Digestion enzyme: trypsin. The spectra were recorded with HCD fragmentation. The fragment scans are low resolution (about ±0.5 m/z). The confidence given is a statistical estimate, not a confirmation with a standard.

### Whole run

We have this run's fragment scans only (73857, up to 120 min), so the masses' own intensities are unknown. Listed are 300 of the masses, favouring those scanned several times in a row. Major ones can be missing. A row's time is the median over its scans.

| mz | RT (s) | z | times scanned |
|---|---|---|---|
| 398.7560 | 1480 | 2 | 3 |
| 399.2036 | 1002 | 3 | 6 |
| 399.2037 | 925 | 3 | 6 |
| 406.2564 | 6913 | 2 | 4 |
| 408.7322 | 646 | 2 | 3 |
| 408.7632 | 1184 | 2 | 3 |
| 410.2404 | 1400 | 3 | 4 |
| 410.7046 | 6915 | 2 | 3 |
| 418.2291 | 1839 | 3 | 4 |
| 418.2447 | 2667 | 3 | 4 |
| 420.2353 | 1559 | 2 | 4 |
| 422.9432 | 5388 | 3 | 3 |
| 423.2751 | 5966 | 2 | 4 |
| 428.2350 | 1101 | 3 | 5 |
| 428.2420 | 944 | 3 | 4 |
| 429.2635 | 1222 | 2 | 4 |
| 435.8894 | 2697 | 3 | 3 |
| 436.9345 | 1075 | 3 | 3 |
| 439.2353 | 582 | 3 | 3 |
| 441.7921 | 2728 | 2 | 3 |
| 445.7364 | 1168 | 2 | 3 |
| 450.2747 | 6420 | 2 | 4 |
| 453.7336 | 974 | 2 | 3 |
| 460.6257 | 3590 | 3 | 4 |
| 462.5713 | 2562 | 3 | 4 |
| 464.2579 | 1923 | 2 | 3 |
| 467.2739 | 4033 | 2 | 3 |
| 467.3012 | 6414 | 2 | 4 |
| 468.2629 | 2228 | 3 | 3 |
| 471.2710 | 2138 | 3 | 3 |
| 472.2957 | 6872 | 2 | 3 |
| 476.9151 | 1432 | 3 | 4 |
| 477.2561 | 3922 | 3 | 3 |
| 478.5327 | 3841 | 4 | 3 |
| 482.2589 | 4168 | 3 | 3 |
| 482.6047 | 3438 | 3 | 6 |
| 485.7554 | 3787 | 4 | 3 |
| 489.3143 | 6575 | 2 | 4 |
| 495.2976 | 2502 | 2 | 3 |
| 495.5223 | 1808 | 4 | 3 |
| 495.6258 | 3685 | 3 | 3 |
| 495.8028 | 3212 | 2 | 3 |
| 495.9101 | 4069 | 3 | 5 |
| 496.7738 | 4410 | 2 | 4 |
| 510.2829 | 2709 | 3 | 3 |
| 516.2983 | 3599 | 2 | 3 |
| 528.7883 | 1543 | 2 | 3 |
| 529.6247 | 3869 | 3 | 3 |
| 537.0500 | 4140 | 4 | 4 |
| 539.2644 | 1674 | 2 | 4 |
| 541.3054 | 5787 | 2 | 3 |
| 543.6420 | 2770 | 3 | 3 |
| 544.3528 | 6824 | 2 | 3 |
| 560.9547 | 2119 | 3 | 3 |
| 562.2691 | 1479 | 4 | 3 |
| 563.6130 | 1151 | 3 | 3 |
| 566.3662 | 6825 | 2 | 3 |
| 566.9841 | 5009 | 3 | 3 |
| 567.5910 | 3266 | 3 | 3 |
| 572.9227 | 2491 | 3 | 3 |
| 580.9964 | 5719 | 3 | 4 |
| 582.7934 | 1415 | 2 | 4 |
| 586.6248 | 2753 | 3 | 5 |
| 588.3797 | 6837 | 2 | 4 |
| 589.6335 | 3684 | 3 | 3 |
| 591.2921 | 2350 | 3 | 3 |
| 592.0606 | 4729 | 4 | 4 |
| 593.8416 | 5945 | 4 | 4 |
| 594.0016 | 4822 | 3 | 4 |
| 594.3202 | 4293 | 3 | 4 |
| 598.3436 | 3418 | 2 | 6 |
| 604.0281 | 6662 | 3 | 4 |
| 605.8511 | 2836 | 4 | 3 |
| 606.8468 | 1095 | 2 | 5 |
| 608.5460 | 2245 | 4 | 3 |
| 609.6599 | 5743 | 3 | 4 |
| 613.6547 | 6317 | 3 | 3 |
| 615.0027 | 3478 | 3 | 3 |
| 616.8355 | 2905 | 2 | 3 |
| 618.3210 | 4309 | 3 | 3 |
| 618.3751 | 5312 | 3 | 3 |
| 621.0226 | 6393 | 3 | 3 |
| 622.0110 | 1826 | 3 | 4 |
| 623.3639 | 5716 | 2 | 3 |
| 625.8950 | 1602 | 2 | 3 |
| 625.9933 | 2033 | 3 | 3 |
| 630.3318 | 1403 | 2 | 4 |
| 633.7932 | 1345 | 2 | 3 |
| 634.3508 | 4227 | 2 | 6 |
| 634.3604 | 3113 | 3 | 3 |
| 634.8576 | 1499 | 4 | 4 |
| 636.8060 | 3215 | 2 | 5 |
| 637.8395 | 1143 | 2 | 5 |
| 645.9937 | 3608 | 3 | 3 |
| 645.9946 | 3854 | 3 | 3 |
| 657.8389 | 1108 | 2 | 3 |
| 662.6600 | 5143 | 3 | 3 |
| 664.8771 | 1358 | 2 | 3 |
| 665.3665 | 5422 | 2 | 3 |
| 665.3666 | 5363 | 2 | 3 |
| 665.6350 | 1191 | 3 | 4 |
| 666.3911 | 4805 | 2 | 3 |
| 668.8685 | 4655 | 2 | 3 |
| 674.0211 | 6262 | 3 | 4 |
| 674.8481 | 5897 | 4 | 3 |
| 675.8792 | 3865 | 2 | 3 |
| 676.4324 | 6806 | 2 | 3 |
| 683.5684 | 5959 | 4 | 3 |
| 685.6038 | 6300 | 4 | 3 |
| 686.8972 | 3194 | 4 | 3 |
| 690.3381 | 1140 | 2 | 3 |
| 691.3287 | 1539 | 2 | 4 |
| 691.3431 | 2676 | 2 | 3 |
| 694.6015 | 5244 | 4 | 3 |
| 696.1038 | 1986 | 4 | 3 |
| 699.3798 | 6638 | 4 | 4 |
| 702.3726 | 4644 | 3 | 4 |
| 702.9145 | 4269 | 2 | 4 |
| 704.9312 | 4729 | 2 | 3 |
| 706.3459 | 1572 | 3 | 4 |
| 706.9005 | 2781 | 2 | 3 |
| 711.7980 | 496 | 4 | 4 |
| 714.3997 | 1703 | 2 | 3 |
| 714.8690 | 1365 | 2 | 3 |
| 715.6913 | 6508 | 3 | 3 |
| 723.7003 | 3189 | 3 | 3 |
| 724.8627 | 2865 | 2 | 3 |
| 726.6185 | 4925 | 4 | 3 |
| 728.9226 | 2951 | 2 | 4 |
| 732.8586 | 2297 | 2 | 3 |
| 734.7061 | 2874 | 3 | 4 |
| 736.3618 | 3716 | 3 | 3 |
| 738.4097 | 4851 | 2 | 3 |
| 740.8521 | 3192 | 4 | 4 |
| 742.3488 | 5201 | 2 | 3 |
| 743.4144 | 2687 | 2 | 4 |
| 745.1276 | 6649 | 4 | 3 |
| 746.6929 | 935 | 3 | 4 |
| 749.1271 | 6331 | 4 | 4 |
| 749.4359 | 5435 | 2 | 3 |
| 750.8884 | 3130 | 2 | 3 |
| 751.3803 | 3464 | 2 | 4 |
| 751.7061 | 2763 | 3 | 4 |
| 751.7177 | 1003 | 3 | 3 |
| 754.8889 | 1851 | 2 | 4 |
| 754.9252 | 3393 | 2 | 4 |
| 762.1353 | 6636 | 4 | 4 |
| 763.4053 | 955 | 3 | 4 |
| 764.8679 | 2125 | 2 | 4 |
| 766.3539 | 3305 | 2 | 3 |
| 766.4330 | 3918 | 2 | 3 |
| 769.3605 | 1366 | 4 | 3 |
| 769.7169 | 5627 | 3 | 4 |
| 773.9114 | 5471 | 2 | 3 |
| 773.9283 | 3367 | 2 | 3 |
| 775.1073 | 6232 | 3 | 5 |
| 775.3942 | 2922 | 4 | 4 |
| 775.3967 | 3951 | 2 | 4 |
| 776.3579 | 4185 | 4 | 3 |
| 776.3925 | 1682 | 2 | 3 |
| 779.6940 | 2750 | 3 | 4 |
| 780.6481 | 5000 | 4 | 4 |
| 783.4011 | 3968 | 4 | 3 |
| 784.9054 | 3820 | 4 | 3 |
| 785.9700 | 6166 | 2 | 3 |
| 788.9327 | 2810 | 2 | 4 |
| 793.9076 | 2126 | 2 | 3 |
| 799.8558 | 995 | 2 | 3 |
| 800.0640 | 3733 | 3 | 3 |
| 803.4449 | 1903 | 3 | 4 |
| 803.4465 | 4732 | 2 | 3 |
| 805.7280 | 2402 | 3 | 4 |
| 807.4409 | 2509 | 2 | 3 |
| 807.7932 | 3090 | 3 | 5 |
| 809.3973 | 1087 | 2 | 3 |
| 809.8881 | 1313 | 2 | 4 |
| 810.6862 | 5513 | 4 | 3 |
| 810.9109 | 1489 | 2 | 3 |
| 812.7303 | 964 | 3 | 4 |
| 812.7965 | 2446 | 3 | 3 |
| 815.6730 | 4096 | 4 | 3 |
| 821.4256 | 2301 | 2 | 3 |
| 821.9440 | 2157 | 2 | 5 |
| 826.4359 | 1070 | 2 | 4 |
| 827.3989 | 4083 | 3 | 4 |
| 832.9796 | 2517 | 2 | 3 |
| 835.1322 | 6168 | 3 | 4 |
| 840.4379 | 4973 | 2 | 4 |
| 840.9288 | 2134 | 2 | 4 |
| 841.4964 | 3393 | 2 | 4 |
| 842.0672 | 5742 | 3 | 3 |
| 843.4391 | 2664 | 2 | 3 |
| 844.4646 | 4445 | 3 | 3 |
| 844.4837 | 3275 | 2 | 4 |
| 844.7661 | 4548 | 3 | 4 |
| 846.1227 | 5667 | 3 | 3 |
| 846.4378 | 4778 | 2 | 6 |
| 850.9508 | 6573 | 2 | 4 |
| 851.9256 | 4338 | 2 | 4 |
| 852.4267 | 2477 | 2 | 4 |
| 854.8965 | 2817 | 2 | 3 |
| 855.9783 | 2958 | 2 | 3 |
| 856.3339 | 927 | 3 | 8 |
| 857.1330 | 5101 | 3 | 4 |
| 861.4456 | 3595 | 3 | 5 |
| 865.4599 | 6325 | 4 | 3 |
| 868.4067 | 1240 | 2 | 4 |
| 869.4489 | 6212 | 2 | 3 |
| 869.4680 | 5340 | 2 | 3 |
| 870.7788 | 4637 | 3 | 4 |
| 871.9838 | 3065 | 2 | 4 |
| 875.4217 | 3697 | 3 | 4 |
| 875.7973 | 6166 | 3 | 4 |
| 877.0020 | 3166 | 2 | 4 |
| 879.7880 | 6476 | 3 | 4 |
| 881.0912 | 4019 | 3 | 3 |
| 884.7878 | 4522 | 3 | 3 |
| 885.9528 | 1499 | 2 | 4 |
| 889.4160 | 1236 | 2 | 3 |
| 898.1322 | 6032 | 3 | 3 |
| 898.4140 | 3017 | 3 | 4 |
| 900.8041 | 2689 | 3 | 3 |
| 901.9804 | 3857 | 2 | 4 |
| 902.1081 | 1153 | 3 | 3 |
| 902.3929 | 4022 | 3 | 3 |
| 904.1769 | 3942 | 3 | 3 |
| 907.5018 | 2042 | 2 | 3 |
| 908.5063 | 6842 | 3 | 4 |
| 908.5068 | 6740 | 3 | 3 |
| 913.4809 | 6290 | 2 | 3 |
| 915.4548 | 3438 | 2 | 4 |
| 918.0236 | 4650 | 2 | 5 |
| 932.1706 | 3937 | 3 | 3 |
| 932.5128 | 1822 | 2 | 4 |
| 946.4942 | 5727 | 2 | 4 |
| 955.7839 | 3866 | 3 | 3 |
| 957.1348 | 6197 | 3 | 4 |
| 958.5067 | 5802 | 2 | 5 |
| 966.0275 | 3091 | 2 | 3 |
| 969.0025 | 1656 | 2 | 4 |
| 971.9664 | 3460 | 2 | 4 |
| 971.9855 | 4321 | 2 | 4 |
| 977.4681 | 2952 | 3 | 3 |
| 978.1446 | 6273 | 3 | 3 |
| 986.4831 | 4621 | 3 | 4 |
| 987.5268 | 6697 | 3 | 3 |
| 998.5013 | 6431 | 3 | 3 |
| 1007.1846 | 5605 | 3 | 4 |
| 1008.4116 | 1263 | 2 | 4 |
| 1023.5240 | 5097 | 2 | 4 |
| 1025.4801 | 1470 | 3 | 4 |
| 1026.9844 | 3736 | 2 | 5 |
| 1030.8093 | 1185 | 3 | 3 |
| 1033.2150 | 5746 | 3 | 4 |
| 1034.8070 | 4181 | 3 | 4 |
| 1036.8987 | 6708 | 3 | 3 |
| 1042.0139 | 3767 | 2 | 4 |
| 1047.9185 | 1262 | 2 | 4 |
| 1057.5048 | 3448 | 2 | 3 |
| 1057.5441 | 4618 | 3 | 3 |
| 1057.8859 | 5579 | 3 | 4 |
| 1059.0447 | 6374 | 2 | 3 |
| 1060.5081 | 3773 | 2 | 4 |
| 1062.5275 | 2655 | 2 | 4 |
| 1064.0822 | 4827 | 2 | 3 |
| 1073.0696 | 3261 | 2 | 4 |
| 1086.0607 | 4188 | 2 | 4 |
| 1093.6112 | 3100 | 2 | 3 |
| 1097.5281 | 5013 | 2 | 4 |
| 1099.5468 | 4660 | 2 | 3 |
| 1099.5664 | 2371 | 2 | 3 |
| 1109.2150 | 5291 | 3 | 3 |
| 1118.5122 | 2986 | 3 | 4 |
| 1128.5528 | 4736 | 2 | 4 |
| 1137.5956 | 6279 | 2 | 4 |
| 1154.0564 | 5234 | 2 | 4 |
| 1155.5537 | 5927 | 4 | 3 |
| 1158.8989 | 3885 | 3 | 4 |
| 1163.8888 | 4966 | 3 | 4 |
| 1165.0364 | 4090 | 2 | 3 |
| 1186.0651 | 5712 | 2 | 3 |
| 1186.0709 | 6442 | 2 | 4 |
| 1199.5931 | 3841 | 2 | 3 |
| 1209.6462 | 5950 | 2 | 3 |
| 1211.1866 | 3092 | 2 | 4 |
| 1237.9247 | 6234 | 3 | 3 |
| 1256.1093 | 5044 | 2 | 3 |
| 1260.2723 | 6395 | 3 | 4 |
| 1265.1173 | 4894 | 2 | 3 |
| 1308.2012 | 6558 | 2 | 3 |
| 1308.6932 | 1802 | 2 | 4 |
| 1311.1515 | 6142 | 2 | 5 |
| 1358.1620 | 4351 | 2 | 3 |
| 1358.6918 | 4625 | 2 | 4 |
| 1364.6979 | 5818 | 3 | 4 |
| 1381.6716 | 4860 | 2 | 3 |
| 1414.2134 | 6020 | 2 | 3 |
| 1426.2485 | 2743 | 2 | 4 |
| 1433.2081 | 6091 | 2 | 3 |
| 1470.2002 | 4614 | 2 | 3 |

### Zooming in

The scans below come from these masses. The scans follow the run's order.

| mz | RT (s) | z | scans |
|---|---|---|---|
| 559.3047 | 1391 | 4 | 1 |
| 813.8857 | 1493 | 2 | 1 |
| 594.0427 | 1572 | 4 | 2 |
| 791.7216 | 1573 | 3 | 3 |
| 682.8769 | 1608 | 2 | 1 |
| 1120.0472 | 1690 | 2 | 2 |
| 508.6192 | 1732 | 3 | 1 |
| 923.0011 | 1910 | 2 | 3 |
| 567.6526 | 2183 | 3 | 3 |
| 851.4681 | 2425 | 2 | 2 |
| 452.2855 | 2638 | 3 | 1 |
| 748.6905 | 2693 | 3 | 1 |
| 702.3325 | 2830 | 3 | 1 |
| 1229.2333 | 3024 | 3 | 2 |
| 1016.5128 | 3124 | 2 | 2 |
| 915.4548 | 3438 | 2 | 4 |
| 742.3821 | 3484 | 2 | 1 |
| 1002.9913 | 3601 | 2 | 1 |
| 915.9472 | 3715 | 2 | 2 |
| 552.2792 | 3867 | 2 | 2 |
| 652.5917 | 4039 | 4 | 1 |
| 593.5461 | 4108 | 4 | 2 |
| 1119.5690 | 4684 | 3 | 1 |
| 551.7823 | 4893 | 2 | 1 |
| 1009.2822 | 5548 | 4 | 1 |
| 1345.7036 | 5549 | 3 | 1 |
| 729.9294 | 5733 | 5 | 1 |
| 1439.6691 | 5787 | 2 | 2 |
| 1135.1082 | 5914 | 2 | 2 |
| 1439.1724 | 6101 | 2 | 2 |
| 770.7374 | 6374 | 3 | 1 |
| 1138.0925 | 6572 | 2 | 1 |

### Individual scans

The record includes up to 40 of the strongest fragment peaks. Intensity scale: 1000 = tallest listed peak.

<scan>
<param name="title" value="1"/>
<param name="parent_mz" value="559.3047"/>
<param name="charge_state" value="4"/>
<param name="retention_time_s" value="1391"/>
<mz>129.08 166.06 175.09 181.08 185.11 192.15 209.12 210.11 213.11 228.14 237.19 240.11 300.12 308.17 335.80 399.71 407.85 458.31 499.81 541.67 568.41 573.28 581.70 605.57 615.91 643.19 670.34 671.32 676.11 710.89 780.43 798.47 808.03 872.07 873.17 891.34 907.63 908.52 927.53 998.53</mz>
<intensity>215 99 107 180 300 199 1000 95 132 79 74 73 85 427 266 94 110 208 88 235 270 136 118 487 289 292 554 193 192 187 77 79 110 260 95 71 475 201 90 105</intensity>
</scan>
Putative IDs: {"AHVIAGAGHWVHAEKPDAVLR": 0.99}
Matched peaks: y1 (175.09), a2 (181.08), b2 (209.12), b3 (308.17), y6(2+) (335.80), y7(2+) (399.71), b9(2+) (407.85), y4 (458.31), y9(2+) (499.81), y10(2+) (568.41), y5 (573.28), y16(3+) (581.70), y17(3+) (605.57), y18(3+) (643.19), y6 (670.34), y6 M+1 (671.32), y19(3+) (676.11), y12(2+) (710.89), y7-H2O (780.43), y7 (798.47), y14(2+) (808.03), y16(2+) (872.07), y17(2+) (907.63), y8 (927.53), y9 (998.53)

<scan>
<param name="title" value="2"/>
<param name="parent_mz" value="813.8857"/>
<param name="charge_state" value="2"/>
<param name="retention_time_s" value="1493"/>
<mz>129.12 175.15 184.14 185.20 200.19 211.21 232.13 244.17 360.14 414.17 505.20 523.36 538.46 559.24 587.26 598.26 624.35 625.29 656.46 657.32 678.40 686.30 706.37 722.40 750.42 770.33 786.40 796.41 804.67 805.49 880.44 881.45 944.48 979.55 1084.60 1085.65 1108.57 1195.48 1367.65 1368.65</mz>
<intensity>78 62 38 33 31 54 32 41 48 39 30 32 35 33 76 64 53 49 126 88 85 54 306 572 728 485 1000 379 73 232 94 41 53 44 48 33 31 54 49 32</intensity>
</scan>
Putative IDs: {"QMGN(+0.98)SEVGHVNLGAGR": 0.95}
Matched peaks: y1 (175.15), y4 (360.14), b4-H2O (414.17), y6 (587.26), y12(2+) (598.26), y7 (686.30), b8-H2O (786.40), y9 (880.44), y9 M+1 (881.45), y10 (979.55), y11 (1108.57), y12 (1195.48), y14 (1367.65), y14 M+1 (1368.65)

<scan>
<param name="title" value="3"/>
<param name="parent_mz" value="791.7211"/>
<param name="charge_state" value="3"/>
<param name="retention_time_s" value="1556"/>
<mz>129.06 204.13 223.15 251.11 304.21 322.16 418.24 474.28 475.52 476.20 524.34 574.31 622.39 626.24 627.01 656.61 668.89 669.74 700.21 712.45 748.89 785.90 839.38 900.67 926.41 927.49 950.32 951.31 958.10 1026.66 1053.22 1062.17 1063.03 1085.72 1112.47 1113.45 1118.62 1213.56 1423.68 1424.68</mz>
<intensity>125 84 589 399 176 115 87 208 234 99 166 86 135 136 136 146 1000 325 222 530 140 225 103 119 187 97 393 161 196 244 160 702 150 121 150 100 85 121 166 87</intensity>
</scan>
Putative IDs: {"HIAHDFNDPLTWSHNRVEGK": 0.99}
Matched peaks: y1-H2O (129.06), y2 (204.13), a2 (223.15), b2 (251.11), b3-H2O (304.21), b3 (322.16), b7(2+) (418.24), b8(2+) (476.20), b9(2+) (524.34), b5 (574.31), b11-H2O(2+) (622.39), y12(2+) (712.45), p-H2O(3+) (785.90), y7 (839.38), y15(2+) (900.67), y8 (926.41), y8 M+1 (927.49), b8 (950.32), b8 M+1 (951.31), y16(2+) (958.10), y17(2+) (1026.66), y18(2+) (1062.17), b18(2+) (1085.72), y9 (1112.47), y9 M+1 (1113.45), y19(2+) (1118.62), y10 (1213.56), y12 (1423.68), y12 M+1 (1424.68)

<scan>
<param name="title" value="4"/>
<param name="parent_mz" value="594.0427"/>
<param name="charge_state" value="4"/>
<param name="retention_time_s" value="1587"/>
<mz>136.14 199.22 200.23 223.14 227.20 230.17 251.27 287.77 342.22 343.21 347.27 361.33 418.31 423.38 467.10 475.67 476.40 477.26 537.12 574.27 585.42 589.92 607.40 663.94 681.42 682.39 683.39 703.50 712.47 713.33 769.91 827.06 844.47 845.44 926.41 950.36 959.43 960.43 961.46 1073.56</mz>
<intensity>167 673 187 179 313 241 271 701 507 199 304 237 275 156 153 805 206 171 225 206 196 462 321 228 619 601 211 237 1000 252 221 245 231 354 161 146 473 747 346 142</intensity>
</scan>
Same neutral mass as scan 3, at another charge. Shared peaks include that scan's b2, b5, b7(2+), b8, y8 and y12(2+).
Putative IDs: {"HIAHDFNDPLTWSHNRVEGK": 0.99}
Matched peaks: a2 (223.14), b4(2+) (230.17), b2 (251.27), b5(2+) (287.77), b6(2+) (361.33), b7(2+) (418.31), b8(2+) or y12(3+) (475.67), b5 (574.27), p-H2O(4+) (589.92), y10(2+) (607.40), y11(2+) (663.94), b17(3+) (681.42), y12-H2O(2+) or b6-H2O (703.50), y12(2+) (712.47), y13(2+) (769.91), y14(2+) (827.06), y8 (926.41), b8 (950.36)

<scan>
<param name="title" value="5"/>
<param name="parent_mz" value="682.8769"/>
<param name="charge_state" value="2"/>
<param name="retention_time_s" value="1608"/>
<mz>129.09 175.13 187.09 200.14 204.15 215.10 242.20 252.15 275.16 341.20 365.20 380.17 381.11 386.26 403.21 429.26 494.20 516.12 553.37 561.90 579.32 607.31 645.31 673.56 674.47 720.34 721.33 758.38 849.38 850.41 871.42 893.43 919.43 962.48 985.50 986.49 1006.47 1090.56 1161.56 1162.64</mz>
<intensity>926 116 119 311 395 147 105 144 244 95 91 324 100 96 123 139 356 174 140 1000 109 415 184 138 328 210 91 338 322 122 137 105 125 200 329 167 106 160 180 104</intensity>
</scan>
Putative IDs: {"LEHNIIELQAKG": 0.90}
Matched peaks: y2-NH3 (187.09), y2 (204.15), a2 (215.10), y3 (275.16), b3 (380.17), b3 M+1 (381.11), y4 (403.21), b4 (494.20), y5 (516.12), y10(2+) (561.90), a5 (579.32), b5 (607.31), y6 (645.31), b6 (720.34), b6 M+1 (721.33), y7 (758.38), b7 (849.38), b7 M+1 (850.41), y8 (871.42), b8 (962.48), y9 (985.50), y9 M+1 (986.49), b9 (1090.56), b10 (1161.56), b10 M+1 (1162.64)

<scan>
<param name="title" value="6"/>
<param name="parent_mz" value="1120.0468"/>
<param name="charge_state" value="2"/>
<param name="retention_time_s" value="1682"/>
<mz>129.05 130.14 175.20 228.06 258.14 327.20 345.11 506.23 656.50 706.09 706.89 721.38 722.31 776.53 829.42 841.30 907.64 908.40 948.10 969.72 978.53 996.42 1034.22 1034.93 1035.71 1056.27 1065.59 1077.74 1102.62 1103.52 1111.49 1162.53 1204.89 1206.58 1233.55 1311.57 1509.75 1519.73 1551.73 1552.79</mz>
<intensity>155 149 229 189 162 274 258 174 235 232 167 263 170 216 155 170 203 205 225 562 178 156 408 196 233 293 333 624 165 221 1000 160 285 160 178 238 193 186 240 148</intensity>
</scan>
Putative IDs: {"ASSVVNTAFEQREVSQTEEK": 0.90}
Matched peaks: y1-H2O (129.05), b3-H2O (228.06), y2-H2O (258.14), b4-H2O (327.20), b4 (345.11), y4 (506.23), y6 (721.38), y14(2+) (841.30), y16(2+) (948.10), a10 (978.53), p-H2O(2+) (1111.49), y10 (1233.55), y12 (1509.75)

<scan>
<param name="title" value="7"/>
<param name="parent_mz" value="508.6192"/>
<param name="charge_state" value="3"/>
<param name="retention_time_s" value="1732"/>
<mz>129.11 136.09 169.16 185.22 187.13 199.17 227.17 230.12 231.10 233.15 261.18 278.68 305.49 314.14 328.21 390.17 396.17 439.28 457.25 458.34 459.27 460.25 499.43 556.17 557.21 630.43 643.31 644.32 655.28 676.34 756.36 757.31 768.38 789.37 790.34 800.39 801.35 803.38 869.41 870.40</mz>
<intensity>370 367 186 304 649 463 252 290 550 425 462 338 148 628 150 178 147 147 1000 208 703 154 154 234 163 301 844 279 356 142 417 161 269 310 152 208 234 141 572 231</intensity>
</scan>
Putative IDs: {"TKNN(+0.98)PVLIGEPGVGK": 0.50, "TKN(+0.98)NPVLIGEPGVGK": 0.45}
Matched peaks (best match): y1-H2O (129.11), b2 (230.12), b5(2+) (278.68), b6(2+) (328.21), y5-H2O (439.28), y5 (457.25), y5 M+1 (458.34), b4 (459.27), b4 M+1 (460.25), b5 (556.17), y7 (643.31), y7 M+1 (644.32), b6 (655.28), y8 (756.36), y8 M+1 (757.31), b7 (768.38), y9 (869.41), y9 M+1 (870.40)

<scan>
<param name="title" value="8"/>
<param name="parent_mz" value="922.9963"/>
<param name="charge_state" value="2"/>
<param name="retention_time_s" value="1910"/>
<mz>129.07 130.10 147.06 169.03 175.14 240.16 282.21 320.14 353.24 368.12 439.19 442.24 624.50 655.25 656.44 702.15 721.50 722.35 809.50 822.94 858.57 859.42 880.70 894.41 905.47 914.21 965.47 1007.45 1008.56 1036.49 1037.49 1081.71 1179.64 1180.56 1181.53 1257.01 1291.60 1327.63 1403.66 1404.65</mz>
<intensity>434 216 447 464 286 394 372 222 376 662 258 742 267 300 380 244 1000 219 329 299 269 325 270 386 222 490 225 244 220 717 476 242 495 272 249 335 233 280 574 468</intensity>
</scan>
Putative IDs: {"APAKESAPAAAAPAAQPALAA": 0.90}
Matched peaks: b2 (169.03), b3 (240.16), b4 (368.12), y5 (442.24), b7 (655.25), y9 (809.50), b10 (894.41), p-H2O(2+) (914.21), b11 (965.47), b12 (1036.49), b12 M+1 (1037.49), b16 (1403.66), b16 M+1 (1404.65)

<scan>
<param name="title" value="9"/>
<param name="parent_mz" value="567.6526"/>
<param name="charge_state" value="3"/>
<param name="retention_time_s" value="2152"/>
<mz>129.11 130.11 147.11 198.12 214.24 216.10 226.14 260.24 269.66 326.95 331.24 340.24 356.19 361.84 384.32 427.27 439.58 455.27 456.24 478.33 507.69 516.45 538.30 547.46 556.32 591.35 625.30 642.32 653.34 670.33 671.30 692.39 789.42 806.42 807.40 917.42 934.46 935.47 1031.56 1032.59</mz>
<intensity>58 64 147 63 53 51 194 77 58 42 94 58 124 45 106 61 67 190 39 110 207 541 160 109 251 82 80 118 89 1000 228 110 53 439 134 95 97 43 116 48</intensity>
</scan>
Putative IDs: {"RQAVTNPQNTLFAIK": 0.99}
Matched peaks: y1-NH3 (130.11), y1 (147.11), y2 (260.24), y3 (331.24), b3 (356.19), b7(2+) (384.32), a4 (427.27), b4 (455.27), b4 M+1 (456.24), y4 (478.33), y9(2+) (516.45), b5-H2O (538.30), b5 (556.32), y5 (591.35), a6 (642.32), b6-NH3 (653.34), b6 (670.33), b6 M+1 (671.30), y6 (692.39), y7-NH3 (789.42), y7 (806.42), y7 M+1 (807.40), y8 (934.46), y8 M+1 (935.47), y9 (1031.56), y9 M+1 (1032.59)

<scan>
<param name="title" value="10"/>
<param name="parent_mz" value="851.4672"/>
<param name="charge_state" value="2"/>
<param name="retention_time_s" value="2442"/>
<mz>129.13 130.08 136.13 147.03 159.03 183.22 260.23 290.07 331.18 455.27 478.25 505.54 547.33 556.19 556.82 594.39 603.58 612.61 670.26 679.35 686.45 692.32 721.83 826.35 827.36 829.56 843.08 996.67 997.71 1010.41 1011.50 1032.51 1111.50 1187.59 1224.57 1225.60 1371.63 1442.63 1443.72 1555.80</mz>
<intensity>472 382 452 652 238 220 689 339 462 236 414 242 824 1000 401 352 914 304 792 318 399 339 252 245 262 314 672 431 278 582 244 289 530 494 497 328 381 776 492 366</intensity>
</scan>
Compared with scan 9, this peptide measures about 0.98 Da heavier. The peaks in common include that scan's b4, b5, b6, y1, y2, y3, y4 and y6.
Putative IDs: {"RQAVTNPQN(+0.98)TLFAIK": 0.90, "RQAVTNPQ(+0.98)NTLFAIK": 0.05}
Matched peaks (best match): a1 (129.13), y1 (147.03), y2 (260.23), y3 (331.18), b4 (455.27), y4 (478.25), b9(2+) (505.54), b5 (556.19), b6 (670.26), b12(2+) (686.45), y6 (692.32), b13(2+) (721.83), b9 (1010.41), b9 M+1 (1011.50), y9 (1032.51), b10 (1111.50), b11 (1224.57), b11 M+1 (1225.60), b12 (1371.63), b13 (1442.63), b13 M+1 (1443.72), b14 (1555.80)

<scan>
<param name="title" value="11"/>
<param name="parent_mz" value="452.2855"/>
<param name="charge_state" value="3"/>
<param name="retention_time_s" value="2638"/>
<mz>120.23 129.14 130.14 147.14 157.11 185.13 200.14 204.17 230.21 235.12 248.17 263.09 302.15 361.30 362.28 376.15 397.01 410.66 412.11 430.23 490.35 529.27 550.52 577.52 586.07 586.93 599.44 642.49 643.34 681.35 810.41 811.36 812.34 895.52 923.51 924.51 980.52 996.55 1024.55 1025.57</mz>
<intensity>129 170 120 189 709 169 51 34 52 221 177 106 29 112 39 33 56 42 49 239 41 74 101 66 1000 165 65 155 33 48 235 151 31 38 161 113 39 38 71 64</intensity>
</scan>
Putative IDs: {"AIAQLRVIELTK": 0.99}
Matched peaks: y1-H2O (129.14), y1 (147.14), a2 (157.11), b2 (185.13), y2-H2O (230.21), y2 (248.17), y5(2+) (302.15), y3 (361.30), y3 M+1 (362.28), y7(2+) (430.23), y4 (490.35), y9(2+) (550.52), y10(2+) (586.07), y11(2+) (642.49)

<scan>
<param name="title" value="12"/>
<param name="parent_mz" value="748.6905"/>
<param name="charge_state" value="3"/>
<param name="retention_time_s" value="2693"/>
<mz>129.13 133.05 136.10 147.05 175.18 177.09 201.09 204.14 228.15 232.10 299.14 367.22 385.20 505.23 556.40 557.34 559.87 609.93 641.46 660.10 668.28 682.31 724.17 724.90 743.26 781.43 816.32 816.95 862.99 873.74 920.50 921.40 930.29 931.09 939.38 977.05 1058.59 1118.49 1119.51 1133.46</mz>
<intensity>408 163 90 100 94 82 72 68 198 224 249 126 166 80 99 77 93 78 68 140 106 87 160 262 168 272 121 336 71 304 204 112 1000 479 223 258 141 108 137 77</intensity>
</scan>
Putative IDs: {"KYIDDVFTEGHGTLYASDGR": 0.99}
Matched peaks: immonium Y (136.10), b2(2+) (147.05), y1 (175.18), y2 (232.10), y5 (505.23), b9(2+) (556.40), y6 (668.28), y13(2+) or b12(2+) (682.31), y7 (781.43), y16(2+) (862.99), y17(2+) (920.50), y9 (939.38), y18(2+) (977.05), y19(2+) (1058.59), y11 (1133.46)

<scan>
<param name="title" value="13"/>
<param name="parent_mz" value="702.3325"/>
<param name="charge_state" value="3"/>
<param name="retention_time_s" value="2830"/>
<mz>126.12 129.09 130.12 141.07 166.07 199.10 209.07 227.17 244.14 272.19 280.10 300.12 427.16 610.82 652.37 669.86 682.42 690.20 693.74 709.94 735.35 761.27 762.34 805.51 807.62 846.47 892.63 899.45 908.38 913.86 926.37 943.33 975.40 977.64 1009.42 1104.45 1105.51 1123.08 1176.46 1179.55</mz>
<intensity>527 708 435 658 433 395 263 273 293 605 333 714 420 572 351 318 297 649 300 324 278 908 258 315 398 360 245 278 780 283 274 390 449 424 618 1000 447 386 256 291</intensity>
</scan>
Putative IDs: {"AHAFPWSEK(+42.01)TFASNQGER": 0.90}
Matched peaks: b3(2+) (141.07), b2 (209.07), b3 (280.10), b4 (427.16), y6 (690.20), y7 (761.27), y7 M+1 (762.34), b16-H2O(2+) (892.63), y8 (908.38), y15(2+) (913.86), b8 (926.37), y9 (1009.42), y10 (1179.55)

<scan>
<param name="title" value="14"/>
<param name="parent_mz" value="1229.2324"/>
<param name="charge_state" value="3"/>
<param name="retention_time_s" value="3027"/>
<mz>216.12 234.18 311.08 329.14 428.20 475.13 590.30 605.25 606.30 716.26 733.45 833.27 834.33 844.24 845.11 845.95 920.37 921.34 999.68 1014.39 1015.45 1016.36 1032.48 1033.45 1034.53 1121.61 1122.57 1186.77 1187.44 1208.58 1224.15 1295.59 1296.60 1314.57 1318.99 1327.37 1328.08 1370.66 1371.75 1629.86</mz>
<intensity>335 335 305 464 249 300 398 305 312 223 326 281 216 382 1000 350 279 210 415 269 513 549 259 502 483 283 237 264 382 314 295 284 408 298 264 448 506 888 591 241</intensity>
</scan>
Putative IDs: {"QSLVPAHPMAPPSPSTTSSNNNSSSSSNSGWDQLSK at M+1": 0.55, "QSLVPAHPMAPPSPSTTSSNN(+0.98)NSSSSSNSGWDQLSK": 0.10, "QSLVPAHPMAPPSPSTTSSN(+0.98)NNSSSSSNSGWDQLSK": 0.10, "QSLVPAHPMAPPSPSTTSSNNN(+0.98)SSSSSNSGWDQLSK": 0.10}
Matched peaks (best match): b2 (216.12), y2 (234.18), b3 (329.14), b4 (428.20), y4 (475.13), y5 (590.30), b7 (733.45), y7 (833.27), y8 (920.37), y8 M+1 (921.34), b10 (1032.48), y9 (1034.53), y10 (1121.61), y10 M+1 (1122.57), y23(2+) or b24-H2O(2+) (1186.77), y11 (1208.58), y12 (1295.59), y26(2+) (1327.37)

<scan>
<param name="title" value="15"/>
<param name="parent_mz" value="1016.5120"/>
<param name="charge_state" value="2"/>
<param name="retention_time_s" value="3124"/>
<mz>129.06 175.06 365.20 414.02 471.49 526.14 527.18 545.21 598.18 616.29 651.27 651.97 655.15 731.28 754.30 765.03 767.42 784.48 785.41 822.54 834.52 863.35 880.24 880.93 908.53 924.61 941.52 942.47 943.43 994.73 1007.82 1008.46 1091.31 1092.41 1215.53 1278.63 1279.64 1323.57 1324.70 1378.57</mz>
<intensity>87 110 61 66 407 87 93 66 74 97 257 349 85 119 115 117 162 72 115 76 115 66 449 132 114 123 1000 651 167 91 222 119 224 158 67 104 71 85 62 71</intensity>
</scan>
Putative IDs: {"SADASLADMNDPSLITVRR": 0.90}
Matched peaks: y1 (175.06), b5-H2O (414.02), b6-H2O (527.18), b6 (545.21), b7-H2O (598.18), b7 (616.29), y11(2+) (651.27), b8 (731.28), y16(2+) (880.24), y8 (941.52), y8 M+1 (942.47), p-NH3(2+) (1008.46), b11 (1091.31), b11 M+1 (1092.41)

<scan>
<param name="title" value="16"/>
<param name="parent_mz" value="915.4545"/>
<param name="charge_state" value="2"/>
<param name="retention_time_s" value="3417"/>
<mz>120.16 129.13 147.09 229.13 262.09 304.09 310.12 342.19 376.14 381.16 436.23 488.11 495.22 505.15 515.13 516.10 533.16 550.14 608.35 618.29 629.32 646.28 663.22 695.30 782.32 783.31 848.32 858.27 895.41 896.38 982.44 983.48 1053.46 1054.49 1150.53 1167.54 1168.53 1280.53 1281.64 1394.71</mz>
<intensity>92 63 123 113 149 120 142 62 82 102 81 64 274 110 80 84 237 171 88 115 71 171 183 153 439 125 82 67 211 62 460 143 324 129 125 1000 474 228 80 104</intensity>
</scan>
Putative IDs: {"SSFNNINASISSINAYK": 0.99}
Matched peaks: immonium F (120.16), y1-H2O (129.13), y1 or a2 (147.09), b3-H2O (304.09), y2 (310.12), y3 (381.16), b4 (436.23), y4 (495.22), b5-NH3 (533.16), b5 (550.14), y5 (608.35), b6-NH3 (646.28), b6 (663.22), y6 (695.30), y7 (782.32), y7 M+1 (783.31), b8 (848.32), y8 (895.41), y8 M+1 (896.38), y9 (982.44), y9 M+1 (983.48), y10 (1053.46), y10 M+1 (1054.49), y11-NH3 (1150.53), y11 (1167.54), y11 M+1 (1168.53), y12 (1280.53), y12 M+1 (1281.64), y13 (1394.71)

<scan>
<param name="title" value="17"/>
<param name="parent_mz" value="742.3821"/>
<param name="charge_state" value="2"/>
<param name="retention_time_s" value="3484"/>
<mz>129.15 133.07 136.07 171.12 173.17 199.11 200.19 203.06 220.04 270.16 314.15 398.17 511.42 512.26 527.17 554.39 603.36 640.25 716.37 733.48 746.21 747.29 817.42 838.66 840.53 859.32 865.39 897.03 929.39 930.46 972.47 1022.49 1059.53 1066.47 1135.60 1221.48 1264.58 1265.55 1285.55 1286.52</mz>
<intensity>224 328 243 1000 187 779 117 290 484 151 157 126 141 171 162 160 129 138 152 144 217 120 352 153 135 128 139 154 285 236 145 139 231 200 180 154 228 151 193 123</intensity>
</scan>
Putative IDs: {"VVANQIIHM(+15.99)LESN": 0.99}
Matched peaks: y1 (133.07), a2 (171.12), b2 (199.11), y2-NH3 (203.06), y2 (220.04), b3 (270.16), b5 (512.26), p-H2O(2+) (733.48), y6 (746.21), y6 M+1 (747.29), y7 (859.32), y8 (972.47), b9 (1022.49), b10 (1135.60), b11 (1264.58), b11 M+1 (1265.55), y11 (1285.55), y11 M+1 (1286.52)

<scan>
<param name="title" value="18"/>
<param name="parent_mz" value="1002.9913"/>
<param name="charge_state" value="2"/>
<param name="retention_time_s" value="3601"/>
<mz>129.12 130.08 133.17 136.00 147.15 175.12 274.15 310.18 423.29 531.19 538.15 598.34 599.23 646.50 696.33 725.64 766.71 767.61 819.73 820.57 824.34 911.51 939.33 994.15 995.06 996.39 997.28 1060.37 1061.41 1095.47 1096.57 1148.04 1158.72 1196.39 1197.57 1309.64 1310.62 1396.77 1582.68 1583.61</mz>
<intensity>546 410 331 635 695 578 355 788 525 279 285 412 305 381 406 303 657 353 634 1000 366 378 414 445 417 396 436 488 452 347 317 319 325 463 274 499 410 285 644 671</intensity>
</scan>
Putative IDs: {"(-17.03)-QWQERGNNLTVSADLYK": 0.99}
Matched peaks: y1-H2O (129.12), immonium Y (136.00), y1 (147.15), y2 (310.18), y3 (423.29), b4-NH3 or y4 (538.15), y6 (696.33), p-H2O(2+) (994.15), b8 (996.39), b11 (1309.64), b11 M+1 (1310.62), b12 (1396.77), b14 (1582.68), b14 M+1 (1583.61)

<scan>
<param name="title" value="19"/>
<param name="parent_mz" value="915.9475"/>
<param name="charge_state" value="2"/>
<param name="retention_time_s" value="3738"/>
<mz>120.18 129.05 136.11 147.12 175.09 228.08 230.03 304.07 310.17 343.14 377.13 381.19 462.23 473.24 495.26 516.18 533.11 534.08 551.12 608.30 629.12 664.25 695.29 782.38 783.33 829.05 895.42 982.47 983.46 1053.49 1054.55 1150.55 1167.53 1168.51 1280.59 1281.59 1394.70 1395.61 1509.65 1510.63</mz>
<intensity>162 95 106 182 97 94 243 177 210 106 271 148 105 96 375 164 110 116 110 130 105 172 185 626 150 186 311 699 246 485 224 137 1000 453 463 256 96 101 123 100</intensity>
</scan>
Against scan 16, the neutral mass is about 0.99 Da heavier. The peaks in common include that scan's y6, y7, y8, y9, y10, y11, y12 and y13.
Putative IDs: {"SSFN(+0.98)NINASISSINAYK": 0.60, "SSFNN(+0.98)INASISSINAYK": 0.40}
Matched peaks (best match): immonium F (120.18), y1-H2O (129.05), immonium Y (136.11), y1 or a2 (147.12), b2 (175.09), b3-H2O (304.07), y2 (310.17), y3 (381.19), y4 (495.26), b5-H2O (533.11), b5-NH3 (534.08), b5 (551.12), y5 (608.30), b6 (664.25), y6 (695.29), y7 (782.38), y7 M+1 (783.33), y15(2+) (829.05), y8 (895.42), y9 (982.47), y9 M+1 (983.46), y10 (1053.49), y10 M+1 (1054.55), y11-NH3 (1150.55), y11 (1167.53), y11 M+1 (1168.51), y12 (1280.59), y12 M+1 (1281.59), y13 (1394.70), y13 M+1 (1395.61), y14 (1509.65), y14 M+1 (1510.63)

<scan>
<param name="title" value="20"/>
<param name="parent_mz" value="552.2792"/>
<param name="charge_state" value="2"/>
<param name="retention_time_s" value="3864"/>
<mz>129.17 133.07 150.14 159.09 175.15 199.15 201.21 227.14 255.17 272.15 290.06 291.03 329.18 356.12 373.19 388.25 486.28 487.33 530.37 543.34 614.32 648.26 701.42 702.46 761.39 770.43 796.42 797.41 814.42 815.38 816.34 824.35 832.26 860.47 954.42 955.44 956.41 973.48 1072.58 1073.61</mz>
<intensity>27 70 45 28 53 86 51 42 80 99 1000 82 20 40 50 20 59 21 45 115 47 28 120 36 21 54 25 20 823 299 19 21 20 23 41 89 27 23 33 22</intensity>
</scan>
Putative IDs: {"(+43.01)-MDLSQLTPR": 0.55}
Matched peaks: y2-NH3 (255.17), y2 (272.15), b2 (290.06), y3-NH3 (356.12), y3 (373.19), y4 (486.28), y4 M+1 (487.33), p-H2O(2+) (543.34), y5 (614.32), y6 (701.42), y6 M+1 (702.46), y7-H2O (796.42), y7 (814.42), b7 (832.26)

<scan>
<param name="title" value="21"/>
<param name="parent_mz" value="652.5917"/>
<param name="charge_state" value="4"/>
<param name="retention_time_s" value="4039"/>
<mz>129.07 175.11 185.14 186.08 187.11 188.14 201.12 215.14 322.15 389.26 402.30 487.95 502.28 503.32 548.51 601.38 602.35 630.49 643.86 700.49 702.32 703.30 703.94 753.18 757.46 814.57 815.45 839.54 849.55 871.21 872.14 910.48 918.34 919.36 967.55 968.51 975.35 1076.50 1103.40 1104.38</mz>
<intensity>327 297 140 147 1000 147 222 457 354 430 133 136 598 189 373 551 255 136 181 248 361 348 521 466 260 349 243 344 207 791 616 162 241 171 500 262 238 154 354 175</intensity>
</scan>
Putative IDs: {"VREDSDTDGQVFYKGPLVVLVDR": 0.99}
Matched peaks: b2(2+) (129.07), y1 (175.11), y3 (389.26), b7(2+) (402.30), y4 (502.28), y4 M+1 (503.32), y10(2+) (548.51), y5 (601.38), y5 M+1 (602.35), y6 (700.49), b6 (702.32), y13(2+) (753.18), b15(2+) (849.55), y8 (910.48), b8 (918.34), b8 M+1 (919.36), y9 (967.55), y9 M+1 (968.51), b9 (975.35), b10 (1103.40), b10 M+1 (1104.38)

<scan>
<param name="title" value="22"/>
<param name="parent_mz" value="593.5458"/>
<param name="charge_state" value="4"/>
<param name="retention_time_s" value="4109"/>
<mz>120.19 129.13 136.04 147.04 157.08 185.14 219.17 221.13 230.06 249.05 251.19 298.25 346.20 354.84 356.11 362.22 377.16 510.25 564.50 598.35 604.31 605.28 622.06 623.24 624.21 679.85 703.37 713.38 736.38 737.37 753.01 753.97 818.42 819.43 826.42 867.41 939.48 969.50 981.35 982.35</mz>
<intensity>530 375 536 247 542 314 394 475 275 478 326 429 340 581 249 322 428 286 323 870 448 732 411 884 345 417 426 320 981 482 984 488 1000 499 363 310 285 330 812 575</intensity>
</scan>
Putative IDs: {"ALSHTLLMFDNFYDVEEKAK": 0.99}
Matched peaks: immonium F (120.19), immonium Y (136.04), y1 (147.04), a2 (157.08), b2 (185.14), y3 (346.20), b5 (510.25), y5 (604.31), b6-H2O (605.28), b6 (623.24), b6 M+1 (624.21), y6 (703.37), b7 (736.38), b7 M+1 (737.37), y12(2+) (753.01), y7 (818.42), y7 M+1 (819.43), b8 (867.41), y8 (981.35), y8 M+1 (982.35)

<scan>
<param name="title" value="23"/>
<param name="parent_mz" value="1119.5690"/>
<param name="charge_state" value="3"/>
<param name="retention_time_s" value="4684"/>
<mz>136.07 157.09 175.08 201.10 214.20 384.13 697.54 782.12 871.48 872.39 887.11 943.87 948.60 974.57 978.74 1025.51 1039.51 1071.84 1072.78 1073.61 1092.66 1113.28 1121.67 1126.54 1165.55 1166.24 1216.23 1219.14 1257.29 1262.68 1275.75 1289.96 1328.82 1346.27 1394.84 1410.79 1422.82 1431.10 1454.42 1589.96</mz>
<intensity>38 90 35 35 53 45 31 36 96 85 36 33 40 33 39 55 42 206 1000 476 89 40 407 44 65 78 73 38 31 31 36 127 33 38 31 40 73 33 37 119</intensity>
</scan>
Putative IDs: unidentified

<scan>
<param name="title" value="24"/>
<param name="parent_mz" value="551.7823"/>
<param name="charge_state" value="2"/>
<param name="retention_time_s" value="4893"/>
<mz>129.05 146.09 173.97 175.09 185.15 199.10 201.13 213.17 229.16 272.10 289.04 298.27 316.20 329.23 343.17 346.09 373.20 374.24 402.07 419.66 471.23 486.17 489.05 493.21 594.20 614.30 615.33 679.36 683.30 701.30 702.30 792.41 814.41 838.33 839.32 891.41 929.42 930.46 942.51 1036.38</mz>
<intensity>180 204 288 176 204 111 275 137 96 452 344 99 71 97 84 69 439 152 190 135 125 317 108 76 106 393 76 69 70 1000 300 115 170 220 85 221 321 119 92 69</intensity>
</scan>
Putative IDs: {"(+42.01)-MDLSQLTPR": 0.99}
Matched peaks: a1 (146.09), b1 (173.97), y1 (175.09), y2 (272.10), b2 (289.04), y3 (373.20), y3 M+1 (374.24), b3 (402.07), y4 (486.17), b4 (489.05), y5 (614.30), y5 M+1 (615.33), y6-H2O (683.30), y6 (701.30), y6 M+1 (702.30), y7 (814.41), y8 (929.42), y8 M+1 (930.46)

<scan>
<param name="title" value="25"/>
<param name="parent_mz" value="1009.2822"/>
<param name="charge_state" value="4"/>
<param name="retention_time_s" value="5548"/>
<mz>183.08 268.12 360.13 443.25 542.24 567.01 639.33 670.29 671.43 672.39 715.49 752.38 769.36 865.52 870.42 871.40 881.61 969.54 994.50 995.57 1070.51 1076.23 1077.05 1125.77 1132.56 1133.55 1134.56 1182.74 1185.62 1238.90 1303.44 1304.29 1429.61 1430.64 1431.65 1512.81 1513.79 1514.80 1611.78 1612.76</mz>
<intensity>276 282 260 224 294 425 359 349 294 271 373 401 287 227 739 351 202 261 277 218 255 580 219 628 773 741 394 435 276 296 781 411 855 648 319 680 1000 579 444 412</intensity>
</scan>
Putative IDs: {"AEETSNRVINGVVELPKDQAVLIEPFDTVTVQGFYR": 0.90}
Matched peaks: b2-H2O (183.08), y4 (542.24), y5 (670.29), y12(2+) (715.49), y6 (769.36), y7 (870.42), y7 M+1 (871.40), y8 (969.54), y9 (1070.51), b20(2+) (1076.23), b21(2+) (1125.77), y10 (1185.62), b23(2+) (1238.90), b24(2+) (1303.44), y12 (1429.61), y12 M+1 (1430.64), b15 (1611.78), b15 M+1 (1612.76)

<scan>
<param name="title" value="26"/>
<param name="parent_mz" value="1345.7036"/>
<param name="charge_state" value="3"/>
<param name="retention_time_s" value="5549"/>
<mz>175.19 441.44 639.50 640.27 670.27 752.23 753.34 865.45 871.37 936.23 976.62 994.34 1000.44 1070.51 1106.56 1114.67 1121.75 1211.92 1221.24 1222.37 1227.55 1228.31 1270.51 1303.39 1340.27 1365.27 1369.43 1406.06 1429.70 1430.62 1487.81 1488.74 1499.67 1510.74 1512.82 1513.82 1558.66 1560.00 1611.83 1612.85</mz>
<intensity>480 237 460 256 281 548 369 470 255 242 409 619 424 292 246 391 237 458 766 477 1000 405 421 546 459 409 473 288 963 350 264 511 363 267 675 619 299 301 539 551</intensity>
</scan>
Putative IDs: {"AEETSNRVINGVVELPKDQAVLIEPFDTVTVQGFYR at M+1": 0.90}
Matched peaks: y1 (175.19), y5 (670.27), b18(2+) (976.62), b9 (1000.44), y9 (1070.51), b10 (1114.67), y21(2+) (1211.92), b12 (1270.51), b24(2+) (1303.39), y12 (1429.70), y12 M+1 (1430.62), y13 (1558.66), b15 (1611.83), b15 M+1 (1612.85)

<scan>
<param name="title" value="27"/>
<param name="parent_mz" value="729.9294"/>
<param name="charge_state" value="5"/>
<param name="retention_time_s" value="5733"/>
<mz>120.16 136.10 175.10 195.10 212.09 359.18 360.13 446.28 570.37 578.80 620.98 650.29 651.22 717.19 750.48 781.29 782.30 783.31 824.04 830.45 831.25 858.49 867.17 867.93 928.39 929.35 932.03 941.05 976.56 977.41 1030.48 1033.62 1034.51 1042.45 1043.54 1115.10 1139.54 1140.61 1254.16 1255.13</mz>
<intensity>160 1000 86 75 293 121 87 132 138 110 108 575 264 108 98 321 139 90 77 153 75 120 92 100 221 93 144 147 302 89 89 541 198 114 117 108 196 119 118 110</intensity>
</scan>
Putative IDs: {"GHANHGWLDSWHTFSFANYYDPNFMGFSALR": 0.99}
Matched peaks: immonium F (120.16), immonium Y (136.10), y1 (175.10), b2 (195.10), y3 (359.18), y4 (446.28), y10(2+) (570.37), b15(3+) (578.80), y6 (650.29), y6 M+1 (651.22), b13(2+) (750.48), y7 (781.29), y7 M+1 (782.30), b14(2+) (824.04), b15-H2O(2+) (858.49), b15(2+) (867.17), y8 (928.39), y8 M+1 (929.35), b16-H2O(2+) (932.03), b16(2+) (941.05), b17(2+) (976.56), b18(2+) (1033.62), y9 (1042.45), b19(2+) (1115.10), y10 (1139.54), y10 M+1 (1140.61), b21(2+) (1254.16)

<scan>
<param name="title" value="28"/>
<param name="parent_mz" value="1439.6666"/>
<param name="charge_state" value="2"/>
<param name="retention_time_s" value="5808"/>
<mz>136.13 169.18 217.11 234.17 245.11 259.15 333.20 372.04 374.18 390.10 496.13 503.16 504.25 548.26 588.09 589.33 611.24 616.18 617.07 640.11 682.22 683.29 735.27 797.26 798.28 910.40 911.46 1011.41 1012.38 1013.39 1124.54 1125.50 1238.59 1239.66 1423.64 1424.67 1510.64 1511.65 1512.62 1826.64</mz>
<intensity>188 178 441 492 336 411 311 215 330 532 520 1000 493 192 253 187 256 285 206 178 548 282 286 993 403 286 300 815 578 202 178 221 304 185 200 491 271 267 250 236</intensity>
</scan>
Putative IDs: {"LMEEISYDASDLSGQN(+0.98)ITIDADYVSK": 0.50, "LMEEISYDASDLSGQ(+0.98)NITIDADYVSK": 0.25, "LMEEISYDASDLSGQNITIDADYVSK at M+1": 0.15}
Matched peaks (best match): immonium Y (136.13), a2 (217.11), y2 (234.17), b2 (245.11), y3 (333.20), b3 (374.18), y4 (496.13), b4 (503.16), y5 (611.24), b5 (616.18), y6 (682.22), y6 M+1 (683.29), y7 (797.26), y7 M+1 (798.28), y8 (910.40), y9 (1011.41), y9 M+1 (1012.38), y10 (1124.54), y13 (1424.67), y14 or b14 (1511.65), y17 (1826.64)

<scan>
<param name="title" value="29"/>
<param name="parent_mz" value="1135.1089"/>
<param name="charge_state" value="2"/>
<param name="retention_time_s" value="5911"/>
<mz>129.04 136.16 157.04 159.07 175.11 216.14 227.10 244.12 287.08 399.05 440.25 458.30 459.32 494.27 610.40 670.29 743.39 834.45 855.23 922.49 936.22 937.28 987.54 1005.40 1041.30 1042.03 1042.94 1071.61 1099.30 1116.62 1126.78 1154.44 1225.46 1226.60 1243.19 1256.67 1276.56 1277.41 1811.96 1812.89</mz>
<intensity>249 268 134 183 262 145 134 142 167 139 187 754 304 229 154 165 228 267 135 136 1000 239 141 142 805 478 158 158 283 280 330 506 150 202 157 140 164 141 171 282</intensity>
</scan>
Putative IDs: {"GLIDAVAFGRDWIANPDLVAR": 0.90}
Matched peaks: y1-H2O (157.04), immonium W (159.07), y1 (175.11), b4 (399.05), y4-H2O (440.25), y4 (458.30), y4 M+1 (459.32), y6 (670.29), b14(2+) (743.39), y8 (855.23), y17(2+) (936.22), y19-H2O(2+) (1041.30), y10 (1154.44), b17 (1811.96)

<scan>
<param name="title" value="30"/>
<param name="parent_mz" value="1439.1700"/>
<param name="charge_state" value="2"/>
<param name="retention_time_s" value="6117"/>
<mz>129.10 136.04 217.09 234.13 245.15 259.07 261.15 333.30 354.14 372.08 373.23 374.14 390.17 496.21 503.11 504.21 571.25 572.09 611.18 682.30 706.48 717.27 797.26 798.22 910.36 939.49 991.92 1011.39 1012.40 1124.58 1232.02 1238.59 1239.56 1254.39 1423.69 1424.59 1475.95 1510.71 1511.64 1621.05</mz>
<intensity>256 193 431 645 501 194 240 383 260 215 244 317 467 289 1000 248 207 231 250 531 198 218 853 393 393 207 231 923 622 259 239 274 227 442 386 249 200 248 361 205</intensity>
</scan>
Putative IDs: {"LMEEISYDASDLSGQNITIDADYVSK": 0.99}
Matched peaks: y1-H2O (129.10), immonium Y (136.04), a2 (217.09), y2 (234.13), b2 (245.15), y3 (333.30), b3 (374.14), y4 (496.21), b4 (503.11), b4 M+1 (504.21), y5 (611.18), y6 (682.30), y7 (797.26), y7 M+1 (798.22), y8 (910.36), y9 (1011.39), y9 M+1 (1012.40), y10 (1124.58), y11 (1238.59), y11 M+1 (1239.56), b11 (1254.39), y13 (1423.69), y13 M+1 (1424.59), y14 (1510.71), b14 (1511.64)

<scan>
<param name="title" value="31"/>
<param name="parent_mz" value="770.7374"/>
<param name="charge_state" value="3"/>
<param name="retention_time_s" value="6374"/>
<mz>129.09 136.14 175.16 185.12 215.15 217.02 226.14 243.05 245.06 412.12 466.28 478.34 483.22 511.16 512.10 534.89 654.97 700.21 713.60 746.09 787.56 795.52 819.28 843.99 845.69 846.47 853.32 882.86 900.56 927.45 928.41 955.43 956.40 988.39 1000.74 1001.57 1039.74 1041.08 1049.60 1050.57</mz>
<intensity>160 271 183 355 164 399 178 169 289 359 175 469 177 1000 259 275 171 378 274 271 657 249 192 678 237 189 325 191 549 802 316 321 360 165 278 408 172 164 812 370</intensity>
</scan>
Putative IDs: unassigned

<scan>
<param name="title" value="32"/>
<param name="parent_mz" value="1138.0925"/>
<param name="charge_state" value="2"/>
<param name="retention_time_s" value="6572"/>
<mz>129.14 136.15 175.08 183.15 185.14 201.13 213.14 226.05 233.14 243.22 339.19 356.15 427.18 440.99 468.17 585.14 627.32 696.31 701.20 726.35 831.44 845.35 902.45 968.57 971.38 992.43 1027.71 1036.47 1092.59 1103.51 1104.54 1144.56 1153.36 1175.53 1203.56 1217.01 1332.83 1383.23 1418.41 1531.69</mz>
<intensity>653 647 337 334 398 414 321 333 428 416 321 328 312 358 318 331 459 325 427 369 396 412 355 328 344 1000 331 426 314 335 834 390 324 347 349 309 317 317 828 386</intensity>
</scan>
Putative IDs: {"VSLEESVLSQVTTAIQN(+0.98)AQEK": 0.45, "VSLEESVLSQVTTAIQNAQ(+0.98)EK": 0.25, "VSLEESVLSQVTTAIQ(+0.98)NAQEK": 0.15}
Matched peaks (best match): y1-H2O (129.14), b6-H2O (627.32), b7-H2O (726.35), y7 (831.44), y8 (902.45), y10 (1104.54), y11 (1203.56), y14 (1531.69)

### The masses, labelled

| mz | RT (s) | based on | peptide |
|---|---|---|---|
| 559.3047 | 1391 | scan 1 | AHVIAGAGHWVHAEKPDAVLR |
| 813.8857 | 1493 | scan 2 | QMGN(+0.98)SEVGHVNLGAGR |
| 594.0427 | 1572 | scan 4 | HIAHDFNDPLTWSHNRVEGK |
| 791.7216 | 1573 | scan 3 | HIAHDFNDPLTWSHNRVEGK |
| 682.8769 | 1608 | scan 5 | LEHNIIELQAKG |
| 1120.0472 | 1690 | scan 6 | ASSVVNTAFEQREVSQTEEK |
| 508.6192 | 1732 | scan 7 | TKNN(+0.98)PVLIGEPGVGK (site uncertain) |
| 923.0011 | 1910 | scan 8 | APAKESAPAAAAPAAQPALAA |
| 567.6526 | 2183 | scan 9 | RQAVTNPQNTLFAIK |
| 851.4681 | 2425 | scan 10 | RQAVTNPQN(+0.98)TLFAIK (site uncertain) |
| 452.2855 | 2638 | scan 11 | AIAQLRVIELTK |
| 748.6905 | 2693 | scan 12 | KYIDDVFTEGHGTLYASDGR |
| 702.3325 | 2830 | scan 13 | AHAFPWSEK(+42.01)TFASNQGER |
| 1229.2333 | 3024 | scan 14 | QSLVPAHPMAPPSPSTTSSNNNSSSSSNSGWDQLSK at M+1 (modification uncertain) |
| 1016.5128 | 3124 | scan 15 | SADASLADMNDPSLITVRR |
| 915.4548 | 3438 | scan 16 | SSFNNINASISSINAYK |
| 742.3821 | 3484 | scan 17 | VVANQIIHM(+15.99)LESN |
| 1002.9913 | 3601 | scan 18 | (-17.03)-QWQERGNNLTVSADLYK |
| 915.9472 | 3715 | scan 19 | SSFN(+0.98)NINASISSINAYK (site uncertain) |
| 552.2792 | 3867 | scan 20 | (+43.01)-MDLSQLTPR (uncertain) |
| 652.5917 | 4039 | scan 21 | VREDSDTDGQVFYKGPLVVLVDR |
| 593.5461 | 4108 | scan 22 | ALSHTLLMFDNFYDVEEKAK |
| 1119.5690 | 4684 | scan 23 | unknown |
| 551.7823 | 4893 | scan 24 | (+42.01)-MDLSQLTPR |
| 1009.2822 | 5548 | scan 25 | AEETSNRVINGVVELPKDQAVLIEPFDTVTVQGFYR |
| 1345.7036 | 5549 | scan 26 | AEETSNRVINGVVELPKDQAVLIEPFDTVTVQGFYR at M+1 |
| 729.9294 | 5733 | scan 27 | GHANHGWLDSWHTFSFANYYDPNFMGFSALR |
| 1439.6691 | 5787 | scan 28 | LMEEISYDASDLSGQN(+0.98)ITIDADYVSK (modification uncertain) |
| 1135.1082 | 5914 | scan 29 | GLIDAVAFGRDWIANPDLVAR |
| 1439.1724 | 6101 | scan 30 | LMEEISYDASDLSGQNITIDADYVSK |
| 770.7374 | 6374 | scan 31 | unknown |
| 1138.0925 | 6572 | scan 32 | VSLEESVLSQVTTAIQN(+0.98)AQEK (site uncertain) |